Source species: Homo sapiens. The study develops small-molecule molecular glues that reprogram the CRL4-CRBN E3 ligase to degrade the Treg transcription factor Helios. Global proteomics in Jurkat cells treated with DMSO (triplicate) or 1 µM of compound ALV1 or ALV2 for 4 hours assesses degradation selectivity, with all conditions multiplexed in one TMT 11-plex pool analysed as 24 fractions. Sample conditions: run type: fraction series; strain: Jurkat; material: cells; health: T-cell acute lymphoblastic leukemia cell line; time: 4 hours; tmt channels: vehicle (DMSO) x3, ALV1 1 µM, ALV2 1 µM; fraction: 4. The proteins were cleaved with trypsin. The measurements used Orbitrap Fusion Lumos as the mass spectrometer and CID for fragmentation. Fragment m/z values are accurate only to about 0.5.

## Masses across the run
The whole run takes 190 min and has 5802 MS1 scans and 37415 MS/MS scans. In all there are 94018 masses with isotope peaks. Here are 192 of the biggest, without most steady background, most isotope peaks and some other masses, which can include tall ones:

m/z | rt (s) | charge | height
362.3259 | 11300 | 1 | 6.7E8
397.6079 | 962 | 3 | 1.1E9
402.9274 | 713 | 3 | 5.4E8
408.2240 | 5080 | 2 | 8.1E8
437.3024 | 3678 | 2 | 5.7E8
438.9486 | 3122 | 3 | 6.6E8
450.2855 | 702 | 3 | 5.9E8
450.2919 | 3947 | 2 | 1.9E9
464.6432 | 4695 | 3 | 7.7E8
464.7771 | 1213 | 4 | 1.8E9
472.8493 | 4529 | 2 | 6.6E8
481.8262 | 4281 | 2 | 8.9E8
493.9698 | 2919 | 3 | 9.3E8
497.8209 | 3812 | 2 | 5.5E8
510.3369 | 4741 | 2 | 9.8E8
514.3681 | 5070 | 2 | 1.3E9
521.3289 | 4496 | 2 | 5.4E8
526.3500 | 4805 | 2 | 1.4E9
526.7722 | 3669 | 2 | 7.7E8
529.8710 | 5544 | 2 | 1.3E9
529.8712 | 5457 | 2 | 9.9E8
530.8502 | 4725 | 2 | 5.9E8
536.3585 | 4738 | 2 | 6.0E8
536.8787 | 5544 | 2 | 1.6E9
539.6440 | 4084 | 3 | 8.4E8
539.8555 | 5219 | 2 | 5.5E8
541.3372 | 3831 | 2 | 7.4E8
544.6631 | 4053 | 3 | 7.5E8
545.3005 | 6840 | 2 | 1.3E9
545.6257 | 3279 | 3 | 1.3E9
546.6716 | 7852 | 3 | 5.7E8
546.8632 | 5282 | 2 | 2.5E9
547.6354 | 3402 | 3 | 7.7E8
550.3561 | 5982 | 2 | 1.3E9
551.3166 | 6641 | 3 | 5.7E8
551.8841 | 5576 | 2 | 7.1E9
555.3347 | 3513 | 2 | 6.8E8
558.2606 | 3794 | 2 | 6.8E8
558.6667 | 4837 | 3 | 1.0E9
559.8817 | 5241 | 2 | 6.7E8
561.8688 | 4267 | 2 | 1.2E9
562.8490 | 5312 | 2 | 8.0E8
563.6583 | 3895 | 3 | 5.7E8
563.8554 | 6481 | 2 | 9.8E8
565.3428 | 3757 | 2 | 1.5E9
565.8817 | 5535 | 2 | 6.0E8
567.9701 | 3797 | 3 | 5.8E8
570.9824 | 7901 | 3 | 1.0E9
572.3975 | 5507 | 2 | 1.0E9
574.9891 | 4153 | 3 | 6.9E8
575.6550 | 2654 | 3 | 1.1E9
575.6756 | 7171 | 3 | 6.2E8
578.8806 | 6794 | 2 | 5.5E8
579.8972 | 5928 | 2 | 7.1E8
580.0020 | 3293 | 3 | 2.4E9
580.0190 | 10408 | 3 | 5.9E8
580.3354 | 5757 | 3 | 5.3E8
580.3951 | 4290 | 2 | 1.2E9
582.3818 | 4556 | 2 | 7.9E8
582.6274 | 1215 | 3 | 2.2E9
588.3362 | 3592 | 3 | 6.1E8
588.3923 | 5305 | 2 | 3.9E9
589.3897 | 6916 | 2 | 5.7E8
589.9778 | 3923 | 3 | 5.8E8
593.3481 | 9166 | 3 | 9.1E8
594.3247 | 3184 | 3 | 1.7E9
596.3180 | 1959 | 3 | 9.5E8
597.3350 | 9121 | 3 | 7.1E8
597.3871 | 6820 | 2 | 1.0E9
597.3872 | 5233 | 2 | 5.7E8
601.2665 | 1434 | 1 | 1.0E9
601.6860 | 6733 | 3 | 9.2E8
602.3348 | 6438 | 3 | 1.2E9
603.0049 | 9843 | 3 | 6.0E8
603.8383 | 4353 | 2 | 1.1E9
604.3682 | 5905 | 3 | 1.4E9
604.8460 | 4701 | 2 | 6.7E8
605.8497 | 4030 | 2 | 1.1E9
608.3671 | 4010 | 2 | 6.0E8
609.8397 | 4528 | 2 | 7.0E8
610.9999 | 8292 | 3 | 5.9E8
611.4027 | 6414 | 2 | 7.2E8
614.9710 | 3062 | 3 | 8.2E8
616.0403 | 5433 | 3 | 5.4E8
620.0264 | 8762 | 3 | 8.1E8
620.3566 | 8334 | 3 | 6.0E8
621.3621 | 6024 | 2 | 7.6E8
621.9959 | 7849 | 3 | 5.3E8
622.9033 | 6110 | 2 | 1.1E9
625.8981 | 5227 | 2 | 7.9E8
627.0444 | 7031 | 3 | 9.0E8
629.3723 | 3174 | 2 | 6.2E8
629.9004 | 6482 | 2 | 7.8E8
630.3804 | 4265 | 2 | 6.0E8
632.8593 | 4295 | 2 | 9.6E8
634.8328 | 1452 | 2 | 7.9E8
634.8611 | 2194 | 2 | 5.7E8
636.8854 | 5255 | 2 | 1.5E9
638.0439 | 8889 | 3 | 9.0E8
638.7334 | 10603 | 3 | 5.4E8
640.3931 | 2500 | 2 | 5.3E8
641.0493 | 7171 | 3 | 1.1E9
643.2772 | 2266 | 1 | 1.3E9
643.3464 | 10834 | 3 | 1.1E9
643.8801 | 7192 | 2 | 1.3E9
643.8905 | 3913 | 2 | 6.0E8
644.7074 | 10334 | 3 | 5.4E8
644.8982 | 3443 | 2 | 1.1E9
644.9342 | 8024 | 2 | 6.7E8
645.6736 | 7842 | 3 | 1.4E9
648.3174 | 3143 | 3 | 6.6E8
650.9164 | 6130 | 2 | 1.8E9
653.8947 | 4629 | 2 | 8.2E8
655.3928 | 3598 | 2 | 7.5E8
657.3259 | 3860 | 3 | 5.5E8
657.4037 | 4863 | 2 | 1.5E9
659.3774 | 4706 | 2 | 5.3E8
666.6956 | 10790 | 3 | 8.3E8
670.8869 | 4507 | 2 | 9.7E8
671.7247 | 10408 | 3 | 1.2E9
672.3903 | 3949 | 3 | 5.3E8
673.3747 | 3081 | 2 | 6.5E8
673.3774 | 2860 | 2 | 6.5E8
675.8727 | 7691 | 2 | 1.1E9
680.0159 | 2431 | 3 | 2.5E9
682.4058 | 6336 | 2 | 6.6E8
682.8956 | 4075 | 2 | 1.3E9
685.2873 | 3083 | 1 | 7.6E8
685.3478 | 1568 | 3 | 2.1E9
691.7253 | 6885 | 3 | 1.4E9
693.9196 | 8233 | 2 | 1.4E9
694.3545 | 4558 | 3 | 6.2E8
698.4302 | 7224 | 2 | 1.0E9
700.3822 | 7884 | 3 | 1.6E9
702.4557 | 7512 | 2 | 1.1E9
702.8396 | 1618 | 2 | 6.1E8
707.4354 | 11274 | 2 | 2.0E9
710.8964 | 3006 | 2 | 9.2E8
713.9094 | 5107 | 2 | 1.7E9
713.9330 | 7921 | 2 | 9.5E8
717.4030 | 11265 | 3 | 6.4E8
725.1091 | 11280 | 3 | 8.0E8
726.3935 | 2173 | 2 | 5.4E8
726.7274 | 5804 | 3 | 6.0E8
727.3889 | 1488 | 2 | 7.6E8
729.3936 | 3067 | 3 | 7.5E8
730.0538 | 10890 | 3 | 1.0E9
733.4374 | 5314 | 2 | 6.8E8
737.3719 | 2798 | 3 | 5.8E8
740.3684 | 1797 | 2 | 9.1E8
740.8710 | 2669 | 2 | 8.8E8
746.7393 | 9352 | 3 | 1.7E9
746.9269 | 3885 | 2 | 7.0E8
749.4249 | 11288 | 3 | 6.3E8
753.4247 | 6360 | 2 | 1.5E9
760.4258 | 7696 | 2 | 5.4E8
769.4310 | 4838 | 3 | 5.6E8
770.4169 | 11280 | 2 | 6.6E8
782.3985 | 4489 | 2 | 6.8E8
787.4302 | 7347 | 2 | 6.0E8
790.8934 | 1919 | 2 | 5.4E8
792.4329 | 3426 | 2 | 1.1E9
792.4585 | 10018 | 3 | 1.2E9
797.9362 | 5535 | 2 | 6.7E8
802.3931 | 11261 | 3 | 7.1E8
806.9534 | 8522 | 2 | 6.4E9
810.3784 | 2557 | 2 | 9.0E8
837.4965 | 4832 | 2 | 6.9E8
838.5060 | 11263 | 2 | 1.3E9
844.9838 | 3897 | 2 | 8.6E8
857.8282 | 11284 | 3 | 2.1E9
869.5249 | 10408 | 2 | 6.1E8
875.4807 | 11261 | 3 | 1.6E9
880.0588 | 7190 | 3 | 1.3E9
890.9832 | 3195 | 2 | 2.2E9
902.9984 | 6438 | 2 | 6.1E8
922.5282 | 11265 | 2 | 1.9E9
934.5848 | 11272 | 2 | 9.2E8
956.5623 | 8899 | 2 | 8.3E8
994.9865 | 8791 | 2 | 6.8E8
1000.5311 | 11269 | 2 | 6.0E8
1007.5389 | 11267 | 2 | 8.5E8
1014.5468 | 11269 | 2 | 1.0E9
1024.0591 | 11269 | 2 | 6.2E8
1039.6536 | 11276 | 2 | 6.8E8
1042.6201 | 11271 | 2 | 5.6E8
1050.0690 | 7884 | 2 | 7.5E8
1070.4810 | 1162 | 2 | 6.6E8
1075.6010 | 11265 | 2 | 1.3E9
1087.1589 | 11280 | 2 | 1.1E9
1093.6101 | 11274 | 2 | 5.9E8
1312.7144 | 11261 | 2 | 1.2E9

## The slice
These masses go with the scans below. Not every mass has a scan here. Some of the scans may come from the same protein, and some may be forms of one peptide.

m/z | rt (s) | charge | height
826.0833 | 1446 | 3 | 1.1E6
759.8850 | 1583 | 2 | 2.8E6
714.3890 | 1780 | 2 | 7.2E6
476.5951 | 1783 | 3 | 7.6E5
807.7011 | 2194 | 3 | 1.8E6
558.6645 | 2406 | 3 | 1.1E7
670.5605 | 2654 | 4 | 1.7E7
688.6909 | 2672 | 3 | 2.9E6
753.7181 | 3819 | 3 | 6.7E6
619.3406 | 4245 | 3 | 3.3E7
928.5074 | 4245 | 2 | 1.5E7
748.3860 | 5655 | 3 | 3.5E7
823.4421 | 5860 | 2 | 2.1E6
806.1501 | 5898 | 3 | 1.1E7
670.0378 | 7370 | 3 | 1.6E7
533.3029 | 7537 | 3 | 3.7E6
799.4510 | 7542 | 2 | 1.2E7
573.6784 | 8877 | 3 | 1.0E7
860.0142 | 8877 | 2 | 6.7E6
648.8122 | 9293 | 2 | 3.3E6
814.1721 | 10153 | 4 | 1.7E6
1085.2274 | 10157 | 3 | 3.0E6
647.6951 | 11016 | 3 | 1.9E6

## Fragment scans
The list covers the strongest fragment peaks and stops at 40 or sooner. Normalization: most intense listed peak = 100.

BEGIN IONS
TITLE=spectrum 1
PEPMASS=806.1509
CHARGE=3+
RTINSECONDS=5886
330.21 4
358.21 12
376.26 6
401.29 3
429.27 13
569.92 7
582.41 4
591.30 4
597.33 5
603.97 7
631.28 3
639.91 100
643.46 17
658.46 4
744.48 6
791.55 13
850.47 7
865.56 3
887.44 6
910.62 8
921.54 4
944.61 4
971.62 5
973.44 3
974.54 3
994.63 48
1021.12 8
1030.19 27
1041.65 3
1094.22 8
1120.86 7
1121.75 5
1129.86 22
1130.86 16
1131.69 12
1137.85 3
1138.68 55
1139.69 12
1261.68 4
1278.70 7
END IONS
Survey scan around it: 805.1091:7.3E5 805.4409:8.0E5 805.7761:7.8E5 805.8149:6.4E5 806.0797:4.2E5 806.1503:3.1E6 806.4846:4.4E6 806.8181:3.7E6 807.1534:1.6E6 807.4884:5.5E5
Matched peaks:
  376.26 y1
  643.46 y4
  744.48 y5
  944.61 y7
  1041.65 y8
  1138.68 y9
  569.92 y9^2
  910.62 y15^2
  994.63 y17^2
  1030.19 y18^2
  358.21 b1
  429.27 b2
  597.33 b4
  582.41 b9^2
  1278.70 b10
  639.91 b10^2
  887.44 b15^2
  971.62 b17^2
  1261.68 b10-17
  330.21 a1
  401.29 a2
  1139.69 y9+i
Candidate: (tmt)-QAPAPTVIRDPPSITPAVK(tmt)
Confidence: high
Protein: Chromatin assembly factor 1 subunit B (CHAF1B, Q13112)

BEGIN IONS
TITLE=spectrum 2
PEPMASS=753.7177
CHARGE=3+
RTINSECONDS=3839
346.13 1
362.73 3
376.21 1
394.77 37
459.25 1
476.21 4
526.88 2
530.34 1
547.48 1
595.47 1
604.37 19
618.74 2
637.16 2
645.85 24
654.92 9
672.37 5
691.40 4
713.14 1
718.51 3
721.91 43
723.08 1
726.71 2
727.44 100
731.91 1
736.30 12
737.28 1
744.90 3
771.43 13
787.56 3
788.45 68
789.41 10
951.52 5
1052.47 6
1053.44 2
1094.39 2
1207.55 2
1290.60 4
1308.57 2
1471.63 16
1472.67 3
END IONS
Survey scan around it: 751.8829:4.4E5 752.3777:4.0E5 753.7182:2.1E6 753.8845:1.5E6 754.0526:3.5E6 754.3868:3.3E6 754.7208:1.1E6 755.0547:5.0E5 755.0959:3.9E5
Matched peaks:
  376.21 y1
  691.40 y4
  788.45 y5
  394.77 y5^2
  951.52 y6
  476.21 y6^2
  1052.47 y7
  1094.39 b8
  1207.55 b9
  604.37 b9^2
  1308.57 b10
  654.92 b10^2
  1471.63 b11
  736.30 b11^2
  771.43 y5-17
  1290.60 b10-18
  645.85 b10-18^2
  727.44 b11-18^2
  789.41 y5+i
  1053.44 y7+i
  1472.67 b11+i
Candidate: (tmt)-GQESEYGNITYPPAM(ox)K(tmt)
Confidence: fairly high
Protein: Tyrosine-protein phosphatase non-receptor type 6 (PTPN6, P29350)

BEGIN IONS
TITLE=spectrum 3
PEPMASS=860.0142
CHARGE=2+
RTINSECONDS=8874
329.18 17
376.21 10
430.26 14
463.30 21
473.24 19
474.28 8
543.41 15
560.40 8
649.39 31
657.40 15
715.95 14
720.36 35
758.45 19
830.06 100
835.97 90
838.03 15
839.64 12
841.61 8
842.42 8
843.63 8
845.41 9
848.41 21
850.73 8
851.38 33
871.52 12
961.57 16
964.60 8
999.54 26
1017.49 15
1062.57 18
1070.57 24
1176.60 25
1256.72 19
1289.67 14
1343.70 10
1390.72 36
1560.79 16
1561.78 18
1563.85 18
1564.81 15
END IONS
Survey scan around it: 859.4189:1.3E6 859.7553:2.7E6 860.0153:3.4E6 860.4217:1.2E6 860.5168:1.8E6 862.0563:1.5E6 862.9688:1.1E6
Matched peaks:
  376.21 y1
  463.30 y2
  649.39 y3
  720.36 y4
  848.41 y5
  961.57 y6
  1062.57 y7
  1176.60 y8
  1289.67 y9
  1390.72 y10
  329.18 b1
  430.26 b2
  543.41 b3
  657.40 b4
  758.45 b5
  871.52 b6
  999.54 b7
  1070.57 b8
  1256.72 b9
  1343.70 b10
  851.38 parent-18^2
Candidate: (tmt)-VTLNTLQAWSK(tmt)
Confidence: high
Protein: Chromatin assembly factor 1 subunit B (CHAF1B, Q13112)

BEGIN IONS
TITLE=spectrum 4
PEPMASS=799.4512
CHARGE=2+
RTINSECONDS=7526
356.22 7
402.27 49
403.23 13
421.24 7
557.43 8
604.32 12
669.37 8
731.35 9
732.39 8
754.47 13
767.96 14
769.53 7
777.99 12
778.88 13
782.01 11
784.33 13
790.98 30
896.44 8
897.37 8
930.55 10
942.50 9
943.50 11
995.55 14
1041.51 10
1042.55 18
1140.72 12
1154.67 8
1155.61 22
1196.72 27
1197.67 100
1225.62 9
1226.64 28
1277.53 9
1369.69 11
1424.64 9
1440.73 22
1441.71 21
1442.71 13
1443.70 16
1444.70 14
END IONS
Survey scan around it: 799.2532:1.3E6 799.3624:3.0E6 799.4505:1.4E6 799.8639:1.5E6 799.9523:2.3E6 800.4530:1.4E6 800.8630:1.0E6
Matched peaks:
  557.43 y5
  769.53 y7
  1042.55 y9
  1196.72 y11
  402.27 b2
  669.37 b5
  942.50 b7
  1041.51 b8
  1154.67 b9
  1225.62 b10
  356.22 y3-17
  1197.67 a10
  403.23 b2+i
Candidate: (tmt)-GDGPIC(cam)LVLAPTR
Confidence: high
Protein: Probable ATP-dependent RNA helicase DDX5 (DDX5, P17844) (or a close relative)

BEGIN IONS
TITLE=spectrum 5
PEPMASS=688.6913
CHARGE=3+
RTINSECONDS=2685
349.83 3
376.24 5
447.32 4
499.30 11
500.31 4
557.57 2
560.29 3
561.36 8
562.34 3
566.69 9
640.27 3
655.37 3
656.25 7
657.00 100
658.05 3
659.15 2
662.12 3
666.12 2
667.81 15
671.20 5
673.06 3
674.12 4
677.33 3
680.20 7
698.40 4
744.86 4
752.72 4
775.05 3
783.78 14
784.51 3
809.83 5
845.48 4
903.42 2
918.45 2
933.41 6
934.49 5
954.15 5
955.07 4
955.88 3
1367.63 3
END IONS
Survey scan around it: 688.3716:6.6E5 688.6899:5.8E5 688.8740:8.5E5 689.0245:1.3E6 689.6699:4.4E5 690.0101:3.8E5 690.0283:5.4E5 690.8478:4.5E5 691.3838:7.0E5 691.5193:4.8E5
Matched peaks:
  376.24 y1
  447.32 y2
  561.36 y3
  698.40 y4
  349.83 y4^2
  566.69 y8^2
  783.78 y12^2
  499.30 b3
  655.37 b5
  933.41 b7
  500.31 b3+i
  562.34 y3+i
Candidate: (tmt)-GPN(deam)GVYDFSQAHNAK(tmt)
Confidence: fairly high
Protein: Melanoma-associated antigen D1 (MAGED1, Q9Y5V3)

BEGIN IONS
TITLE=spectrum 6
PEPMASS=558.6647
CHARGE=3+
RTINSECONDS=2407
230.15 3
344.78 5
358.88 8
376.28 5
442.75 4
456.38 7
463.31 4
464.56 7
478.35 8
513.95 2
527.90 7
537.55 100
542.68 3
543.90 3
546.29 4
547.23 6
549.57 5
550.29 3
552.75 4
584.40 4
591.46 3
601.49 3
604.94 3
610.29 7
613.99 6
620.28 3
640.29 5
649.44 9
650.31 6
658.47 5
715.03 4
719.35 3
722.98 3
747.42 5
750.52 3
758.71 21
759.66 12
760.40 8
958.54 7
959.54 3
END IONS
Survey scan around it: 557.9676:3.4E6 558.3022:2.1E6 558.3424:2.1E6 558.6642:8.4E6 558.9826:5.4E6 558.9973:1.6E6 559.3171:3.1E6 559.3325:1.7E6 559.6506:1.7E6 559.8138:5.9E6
Matched peaks:
  620.28 y6
  719.35 y7
  958.54 y10
  658.47 y11^2
  527.90 b6^2
  613.99 b8^2
  715.03 b10^2
  750.52 b11^2
  649.44 b9^2 or y11-18^2
  959.54 y10+i
Candidate: (tmt)-EK(tmt)PAAVATAMAR
Confidence: high
Protein: Fanconi anemia group I protein (FANCI, Q9NVI1)

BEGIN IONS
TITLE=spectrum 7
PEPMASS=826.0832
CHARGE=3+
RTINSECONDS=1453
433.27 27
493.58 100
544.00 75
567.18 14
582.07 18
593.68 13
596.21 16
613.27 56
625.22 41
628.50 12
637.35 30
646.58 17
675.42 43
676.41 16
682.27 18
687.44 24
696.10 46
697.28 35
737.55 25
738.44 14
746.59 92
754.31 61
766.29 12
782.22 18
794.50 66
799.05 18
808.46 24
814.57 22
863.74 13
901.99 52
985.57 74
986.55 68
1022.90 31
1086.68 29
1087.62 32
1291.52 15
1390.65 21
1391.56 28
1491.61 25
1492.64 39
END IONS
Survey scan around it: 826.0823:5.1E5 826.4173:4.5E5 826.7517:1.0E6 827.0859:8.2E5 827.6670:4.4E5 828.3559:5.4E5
Matched peaks:
  433.27 y2
  675.42 y4
  985.57 y7
  493.58 y7^2
  1086.68 y8
  544.00 y8^2
  593.68 y9^2
  582.07 b9^2
  1291.52 b10
  646.58 b10^2
  1390.65 b11
  696.10 b11^2
  1491.61 b12
  746.59 b12^2
  1022.90 b17^2
  637.35 b10-18^2
  737.55 b12-18^2
  676.41 y4+i
Candidate: (tmt)-QNESTN(deam)GNSEVTPNVNQGK(tmt)
Confidence: medium
Lower-ranked matches: (tmt)-QN(deam)ESTNGNSEVTPNVNQGK(tmt), very low; (tmt)-QNESTNGN(deam)SEVTPNVNQGK(tmt), very low
Too few site-determining ions to place the modification firmly.
Protein: Retroelement silencing factor 1 (RESF1, Q9HCM1)

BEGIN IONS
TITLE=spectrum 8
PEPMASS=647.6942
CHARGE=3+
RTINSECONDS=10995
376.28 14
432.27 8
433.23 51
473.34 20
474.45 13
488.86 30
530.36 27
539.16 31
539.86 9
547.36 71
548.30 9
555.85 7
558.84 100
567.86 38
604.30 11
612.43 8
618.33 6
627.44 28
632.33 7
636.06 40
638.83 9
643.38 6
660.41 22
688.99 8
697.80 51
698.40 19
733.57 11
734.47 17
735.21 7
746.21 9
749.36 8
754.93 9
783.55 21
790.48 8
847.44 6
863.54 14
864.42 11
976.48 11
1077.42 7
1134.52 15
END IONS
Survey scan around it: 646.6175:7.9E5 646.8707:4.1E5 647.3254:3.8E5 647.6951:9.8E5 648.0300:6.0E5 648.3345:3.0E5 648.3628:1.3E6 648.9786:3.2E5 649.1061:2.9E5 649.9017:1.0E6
Matched peaks:
  376.28 y1
  433.23 y2
  547.36 y3
  660.41 y4
  539.86 y8^2
  749.36 b4
  863.54 b5
  976.48 b6
  488.86 b6^2
  1077.42 b7
  539.16 b7^2
  1134.52 b8
  567.86 b8^2
  697.80 b10^2
  754.93 b11^2
  783.55 b12^2
  643.38 y4-17
  790.48 y5-17
  847.44 y6-17
  618.33 b3-18
  558.84 b8-18^2
  632.33 b9-18^2
  688.99 b10-18^2
  530.36 b7-18^2 or y3-17
  548.30 y3+i
Candidate: (tmt)-M(ox)MQINLTGFLNGK(tmt)
Confidence: medium
Lower-ranked matches: (tmt)-MM(ox)QINLTGFLNGK(tmt), very low
Too few site-determining ions to place the modification firmly.
Protein: Serine/arginine repetitive matrix protein 1 (SRRM1, Q8IYB3)

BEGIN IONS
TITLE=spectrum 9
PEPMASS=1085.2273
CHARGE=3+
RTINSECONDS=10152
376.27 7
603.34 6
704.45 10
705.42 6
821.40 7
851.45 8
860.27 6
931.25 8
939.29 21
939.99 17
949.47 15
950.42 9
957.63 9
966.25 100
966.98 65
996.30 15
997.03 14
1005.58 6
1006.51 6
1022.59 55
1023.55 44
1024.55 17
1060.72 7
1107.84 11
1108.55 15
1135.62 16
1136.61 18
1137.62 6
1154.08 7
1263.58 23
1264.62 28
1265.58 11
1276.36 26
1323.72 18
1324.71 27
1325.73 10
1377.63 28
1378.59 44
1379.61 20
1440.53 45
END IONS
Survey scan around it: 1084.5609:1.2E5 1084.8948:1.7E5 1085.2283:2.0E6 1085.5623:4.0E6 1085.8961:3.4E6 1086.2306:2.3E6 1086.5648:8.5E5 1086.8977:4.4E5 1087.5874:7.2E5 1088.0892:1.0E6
Matched peaks:
  376.27 y1
  603.34 y3
  704.45 y4
  851.45 y5
  1022.59 y7
  1135.62 y8
  1323.72 y10
  939.29 y15^2
  996.30 y16^2
  821.40 b5
  949.47 b6
  1263.58 b8
  1377.63 b9
  966.25 b14^2
  1005.58 y7-17
  950.42 b6+i
  1023.55 y7+i
Candidate: (tmt)-TSFQQQWQNPNENVSTIGNFTNLK(tmt)
Confidence: fairly high
Protein: Retroelement silencing factor 1 (RESF1, Q9HCM1)

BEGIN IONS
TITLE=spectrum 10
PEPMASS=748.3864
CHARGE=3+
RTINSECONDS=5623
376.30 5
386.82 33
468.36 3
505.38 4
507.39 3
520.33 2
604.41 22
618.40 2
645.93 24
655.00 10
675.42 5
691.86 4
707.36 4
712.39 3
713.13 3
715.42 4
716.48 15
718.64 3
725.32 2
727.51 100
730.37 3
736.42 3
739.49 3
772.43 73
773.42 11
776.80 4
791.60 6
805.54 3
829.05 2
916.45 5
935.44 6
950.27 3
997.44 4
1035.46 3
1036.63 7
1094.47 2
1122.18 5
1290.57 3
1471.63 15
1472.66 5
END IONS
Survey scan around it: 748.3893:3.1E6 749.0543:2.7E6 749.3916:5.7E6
Compared with scan 2, the neutral mass is about 15.99 Da lighter. The peaks in common include that scan's b8, b9^2, b10^2, b11, b11^2 and y1. Moved by the same mass, divided by the ion's charge: that scan's y4 to 675.42, y5 to 772.43, y5^2 to 386.82, y6 to 935.44, y6^2 to 468.36.
Matched peaks:
  376.30 y1
  507.39 y2
  675.42 y4
  772.43 y5
  386.82 y5^2
  935.44 y6
  468.36 y6^2
  1036.63 y7
  1094.47 b8
  604.41 b9^2
  655.00 b10^2
  1471.63 b11
  736.42 b11^2
  1290.57 b10-18
  645.93 b10-18^2
  727.51 b11-18^2
  773.42 y5+i
  1472.66 b11+i
Candidate: (tmt)-GQESEYGNITYPPAMK(tmt)
Confidence: fairly high
Protein: Tyrosine-protein phosphatase non-receptor type 6 (PTPN6, P29350)

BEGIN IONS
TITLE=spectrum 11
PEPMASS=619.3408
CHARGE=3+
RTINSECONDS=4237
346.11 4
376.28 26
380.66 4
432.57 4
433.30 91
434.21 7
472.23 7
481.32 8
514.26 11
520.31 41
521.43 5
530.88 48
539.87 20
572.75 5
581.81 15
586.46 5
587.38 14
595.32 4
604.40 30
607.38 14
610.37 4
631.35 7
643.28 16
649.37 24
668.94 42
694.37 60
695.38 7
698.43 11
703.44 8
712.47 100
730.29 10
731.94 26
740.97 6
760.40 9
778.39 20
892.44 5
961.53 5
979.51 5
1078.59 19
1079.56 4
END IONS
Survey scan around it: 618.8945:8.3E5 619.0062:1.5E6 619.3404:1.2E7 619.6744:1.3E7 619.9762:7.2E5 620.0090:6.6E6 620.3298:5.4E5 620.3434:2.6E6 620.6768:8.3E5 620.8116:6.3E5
Matched peaks:
  376.28 y1
  433.30 y2
  520.31 y3
  649.37 y4
  778.39 y5
  581.81 y9^2
  694.37 b4
  892.44 b6
  979.51 b7
  1078.59 b8
  539.87 b8^2
  604.40 b9^2
  668.94 b10^2
  712.47 b11^2
  740.97 b12^2
  631.35 y4-18
  760.40 y5-18
  961.53 b7-18
  481.32 b7-18^2
  530.88 b8-18^2
  595.32 b9-18^2
  703.44 b11-18^2
  731.94 b12-18^2
  434.21 y2+i
  521.43 y3+i
  695.38 b4+i
  1079.56 b8+i
Candidate: (tmt)-YTSIPTSVEESGK(tmt)
Confidence: high
Protein: Fanconi anemia group I protein (FANCI, Q9NVI1)

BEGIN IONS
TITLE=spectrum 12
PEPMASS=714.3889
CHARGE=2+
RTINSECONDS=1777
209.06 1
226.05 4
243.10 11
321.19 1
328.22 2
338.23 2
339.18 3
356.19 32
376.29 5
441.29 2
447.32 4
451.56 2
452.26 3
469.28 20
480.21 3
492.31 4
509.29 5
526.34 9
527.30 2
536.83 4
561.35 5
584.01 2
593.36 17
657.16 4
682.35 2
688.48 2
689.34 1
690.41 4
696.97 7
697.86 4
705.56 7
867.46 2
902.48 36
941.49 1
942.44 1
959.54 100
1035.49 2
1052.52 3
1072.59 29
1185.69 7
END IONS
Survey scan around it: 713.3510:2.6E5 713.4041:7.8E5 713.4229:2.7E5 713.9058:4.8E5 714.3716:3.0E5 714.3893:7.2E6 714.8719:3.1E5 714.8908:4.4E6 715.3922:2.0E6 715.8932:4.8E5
Matched peaks:
  376.29 y1
  447.32 y2
  561.35 y3
  690.41 y4
  902.48 y6
  959.54 y7
  480.21 y7^2
  1072.59 y8
  536.83 y8^2
  1185.69 y9
  593.36 y9^2
  243.10 b2
  356.19 b3
  469.28 b4
  526.34 b5
  867.46 b8
  1052.52 b10
  941.49 y7-18
  226.05 b2-17
  338.23 b3-18
  339.18 b3-17
  452.26 b4-17
  509.29 b5-17
  1035.49 b10-17
  328.22 a3
  705.56 parent-18^2
  527.30 b5+i
Candidate: NQLLGPDENAK(tmt)
Confidence: high
Protein: Tyrosine-protein phosphatase non-receptor type 6 (PTPN6, P29350)

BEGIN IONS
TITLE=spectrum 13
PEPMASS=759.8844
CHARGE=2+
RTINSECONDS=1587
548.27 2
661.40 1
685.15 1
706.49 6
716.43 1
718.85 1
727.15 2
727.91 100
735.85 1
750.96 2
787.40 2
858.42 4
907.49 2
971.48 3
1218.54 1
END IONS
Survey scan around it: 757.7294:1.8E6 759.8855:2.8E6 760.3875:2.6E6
Matched peaks:
  661.40 y5
  971.48 y9
  548.27 b3
  787.40 b6
  858.42 b7
Candidate: (tmt)-ASC(cam)PAAAPLM(ox)ER
Confidence: fairly high
Protein: Phosphopantothenoylcysteine decarboxylase (PPCDC, Q96CD2)

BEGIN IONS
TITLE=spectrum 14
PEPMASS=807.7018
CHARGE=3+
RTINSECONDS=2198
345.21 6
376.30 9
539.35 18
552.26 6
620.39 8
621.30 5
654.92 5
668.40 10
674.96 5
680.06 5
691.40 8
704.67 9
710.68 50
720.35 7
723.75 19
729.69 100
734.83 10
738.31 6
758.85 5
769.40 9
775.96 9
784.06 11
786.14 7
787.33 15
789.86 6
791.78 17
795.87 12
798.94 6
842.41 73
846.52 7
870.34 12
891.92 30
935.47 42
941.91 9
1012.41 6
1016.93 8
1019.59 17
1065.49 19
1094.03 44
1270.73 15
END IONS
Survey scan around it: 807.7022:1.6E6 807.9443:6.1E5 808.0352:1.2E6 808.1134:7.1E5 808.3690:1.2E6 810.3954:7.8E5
Matched peaks:
  376.30 y1
  539.35 y2
  668.40 y3
  769.40 y4
  870.34 y5
  654.92 y9^2
  734.83 y10^2
  791.78 y11^2
  842.41 y12^2
  891.92 y13^2
  935.47 y14^2
  1016.93 y15^2
  1065.49 y16^2
  710.68 y16^3
  1094.03 y17^2
  729.69 y17^3
  784.06 y18^3
  552.26 b5
  738.31 b7
  941.91 b17^2
  720.35 b7-18
Candidate: AYGPYSVTNC(cam)GEHDTTEYK(tmt)
Confidence: high
Protein: Tyrosine-protein phosphatase non-receptor type 6 (PTPN6, P29350)

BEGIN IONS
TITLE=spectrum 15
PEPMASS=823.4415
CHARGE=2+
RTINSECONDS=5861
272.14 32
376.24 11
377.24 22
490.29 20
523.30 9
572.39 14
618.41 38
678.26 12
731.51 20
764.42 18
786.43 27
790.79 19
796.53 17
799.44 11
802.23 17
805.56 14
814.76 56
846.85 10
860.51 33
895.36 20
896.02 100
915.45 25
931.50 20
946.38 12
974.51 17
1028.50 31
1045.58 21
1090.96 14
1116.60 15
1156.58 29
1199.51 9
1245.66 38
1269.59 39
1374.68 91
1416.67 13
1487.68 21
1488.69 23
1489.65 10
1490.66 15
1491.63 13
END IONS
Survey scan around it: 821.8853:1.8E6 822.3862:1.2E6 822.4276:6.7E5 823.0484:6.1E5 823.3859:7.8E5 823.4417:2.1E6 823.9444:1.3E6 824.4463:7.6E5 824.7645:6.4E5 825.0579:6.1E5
Matched peaks:
  272.14 y2
  786.43 y7
  915.45 y8
  1028.50 y9
  1156.58 y10
  1269.59 y11
  377.24 b1
  490.29 b2
  618.41 b3
  731.51 b4
  860.51 b5
  974.51 b6
  1045.58 b7
  1116.60 b8
  1245.66 b9
  1374.68 b10
  814.76 parent-18^2
Candidate: (tmt)-FLQIENAAEEPR
Confidence: high
Protein: Ubiquitin carboxyl-terminal hydrolase 47 (USP47, Q96K76)

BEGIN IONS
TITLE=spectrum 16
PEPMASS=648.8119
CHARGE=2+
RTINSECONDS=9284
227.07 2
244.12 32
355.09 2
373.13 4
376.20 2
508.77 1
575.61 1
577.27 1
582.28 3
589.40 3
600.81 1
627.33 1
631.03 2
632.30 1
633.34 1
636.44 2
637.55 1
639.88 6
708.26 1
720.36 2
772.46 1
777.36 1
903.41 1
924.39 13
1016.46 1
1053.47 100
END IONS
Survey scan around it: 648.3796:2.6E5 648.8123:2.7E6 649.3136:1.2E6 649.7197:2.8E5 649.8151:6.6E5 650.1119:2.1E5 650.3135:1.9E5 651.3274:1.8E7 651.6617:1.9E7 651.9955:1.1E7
Matched peaks:
  244.12 y2
  373.13 y3
  589.40 b3
  720.36 b4
  777.36 b5
  924.39 b6
  1053.47 b7
  355.09 y3-18
  639.88 parent-18^2
Candidate: (tmt)-MLDMGFEPQ
Confidence: high
Protein: Probable ATP-dependent RNA helicase DDX5 (DDX5, P17844) (or a close relative)

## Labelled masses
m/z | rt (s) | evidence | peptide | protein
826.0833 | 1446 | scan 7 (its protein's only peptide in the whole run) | (tmt)-QNESTN(deam)GNSEVTPNVNQGK(tmt) (site uncertain) | RESF1 (rests on one peptide)
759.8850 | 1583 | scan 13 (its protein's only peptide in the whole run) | (tmt)-ASC(cam)PAAAPLM(ox)ER | PPCDC (rests on one peptide)
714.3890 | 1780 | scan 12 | NQLLGPDENAK(tmt) | PTPN6
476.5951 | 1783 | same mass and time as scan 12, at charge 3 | NQLLGPDENAK(tmt) | PTPN6
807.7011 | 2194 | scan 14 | AYGPYSVTNC(cam)GEHDTTEYK(tmt) | PTPN6
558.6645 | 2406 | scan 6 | (tmt)-EK(tmt)PAAVATAMAR | FANCI
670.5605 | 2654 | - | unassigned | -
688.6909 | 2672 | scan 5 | (tmt)-GPN(deam)GVYDFSQAHNAK(tmt) | MAGED1
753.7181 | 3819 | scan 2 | (tmt)-GQESEYGNITYPPAM(ox)K(tmt) | PTPN6
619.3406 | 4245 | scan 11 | (tmt)-YTSIPTSVEESGK(tmt) | FANCI
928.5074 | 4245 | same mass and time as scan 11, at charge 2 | (tmt)-YTSIPTSVEESGK(tmt) | FANCI
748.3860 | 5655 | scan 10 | (tmt)-GQESEYGNITYPPAMK(tmt) | PTPN6
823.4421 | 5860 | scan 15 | (tmt)-FLQIENAAEEPR | USP47
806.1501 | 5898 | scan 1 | (tmt)-QAPAPTVIRDPPSITPAVK(tmt) | CHAF1B
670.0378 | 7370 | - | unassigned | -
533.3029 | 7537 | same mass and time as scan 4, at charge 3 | (tmt)-GDGPIC(cam)LVLAPTR | DDX5 (or a close relative)
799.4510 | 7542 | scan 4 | (tmt)-GDGPIC(cam)LVLAPTR | DDX5 (or a close relative)
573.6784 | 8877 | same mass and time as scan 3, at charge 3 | (tmt)-VTLNTLQAWSK(tmt) | CHAF1B
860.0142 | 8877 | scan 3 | (tmt)-VTLNTLQAWSK(tmt) | CHAF1B
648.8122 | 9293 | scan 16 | (tmt)-MLDMGFEPQ | DDX5 (or a close relative)
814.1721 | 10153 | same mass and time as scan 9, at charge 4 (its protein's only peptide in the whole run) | (tmt)-TSFQQQWQNPNENVSTIGNFTNLK(tmt) | RESF1 (rests on one peptide)
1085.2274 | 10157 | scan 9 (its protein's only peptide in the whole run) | (tmt)-TSFQQQWQNPNENVSTIGNFTNLK(tmt) | RESF1 (rests on one peptide)
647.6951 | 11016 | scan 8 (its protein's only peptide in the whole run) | (tmt)-M(ox)MQINLTGFLNGK(tmt) (site uncertain) | SRRM1 (rests on one peptide)

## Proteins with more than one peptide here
- Scans 1 and 3: 2 peptides of Chromatin assembly factor 1 subunit B (CHAF1B, Q13112). These scans cover residues 439-457 and 484-494 of its 559 residues.
- Scans 2, 10, 12 and 14: 3 peptides of Tyrosine-protein phosphatase non-receptor type 6 (PTPN6, P29350). These scans cover residues 309-319, 373-391 and 531-546 of its 595 residues.
- Scans 4 and 16: 2 peptides of Probable ATP-dependent RNA helicase DDX5 (DDX5, P17844). These scans cover residues 165-177 and 253-261 of its 614 residues. Each could also come from a close relative.
- Scans 6 and 11: 2 peptides of Fanconi anemia group I protein (FANCI, Q9NVI1). These scans cover residues 885-897 and 1231-1242 of its 1328 residues.
- Scans 7 and 9: 2 peptides of Retroelement silencing factor 1 (RESF1, Q9HCM1). These scans cover residues 318-341 and 840-858 of its 1747 residues.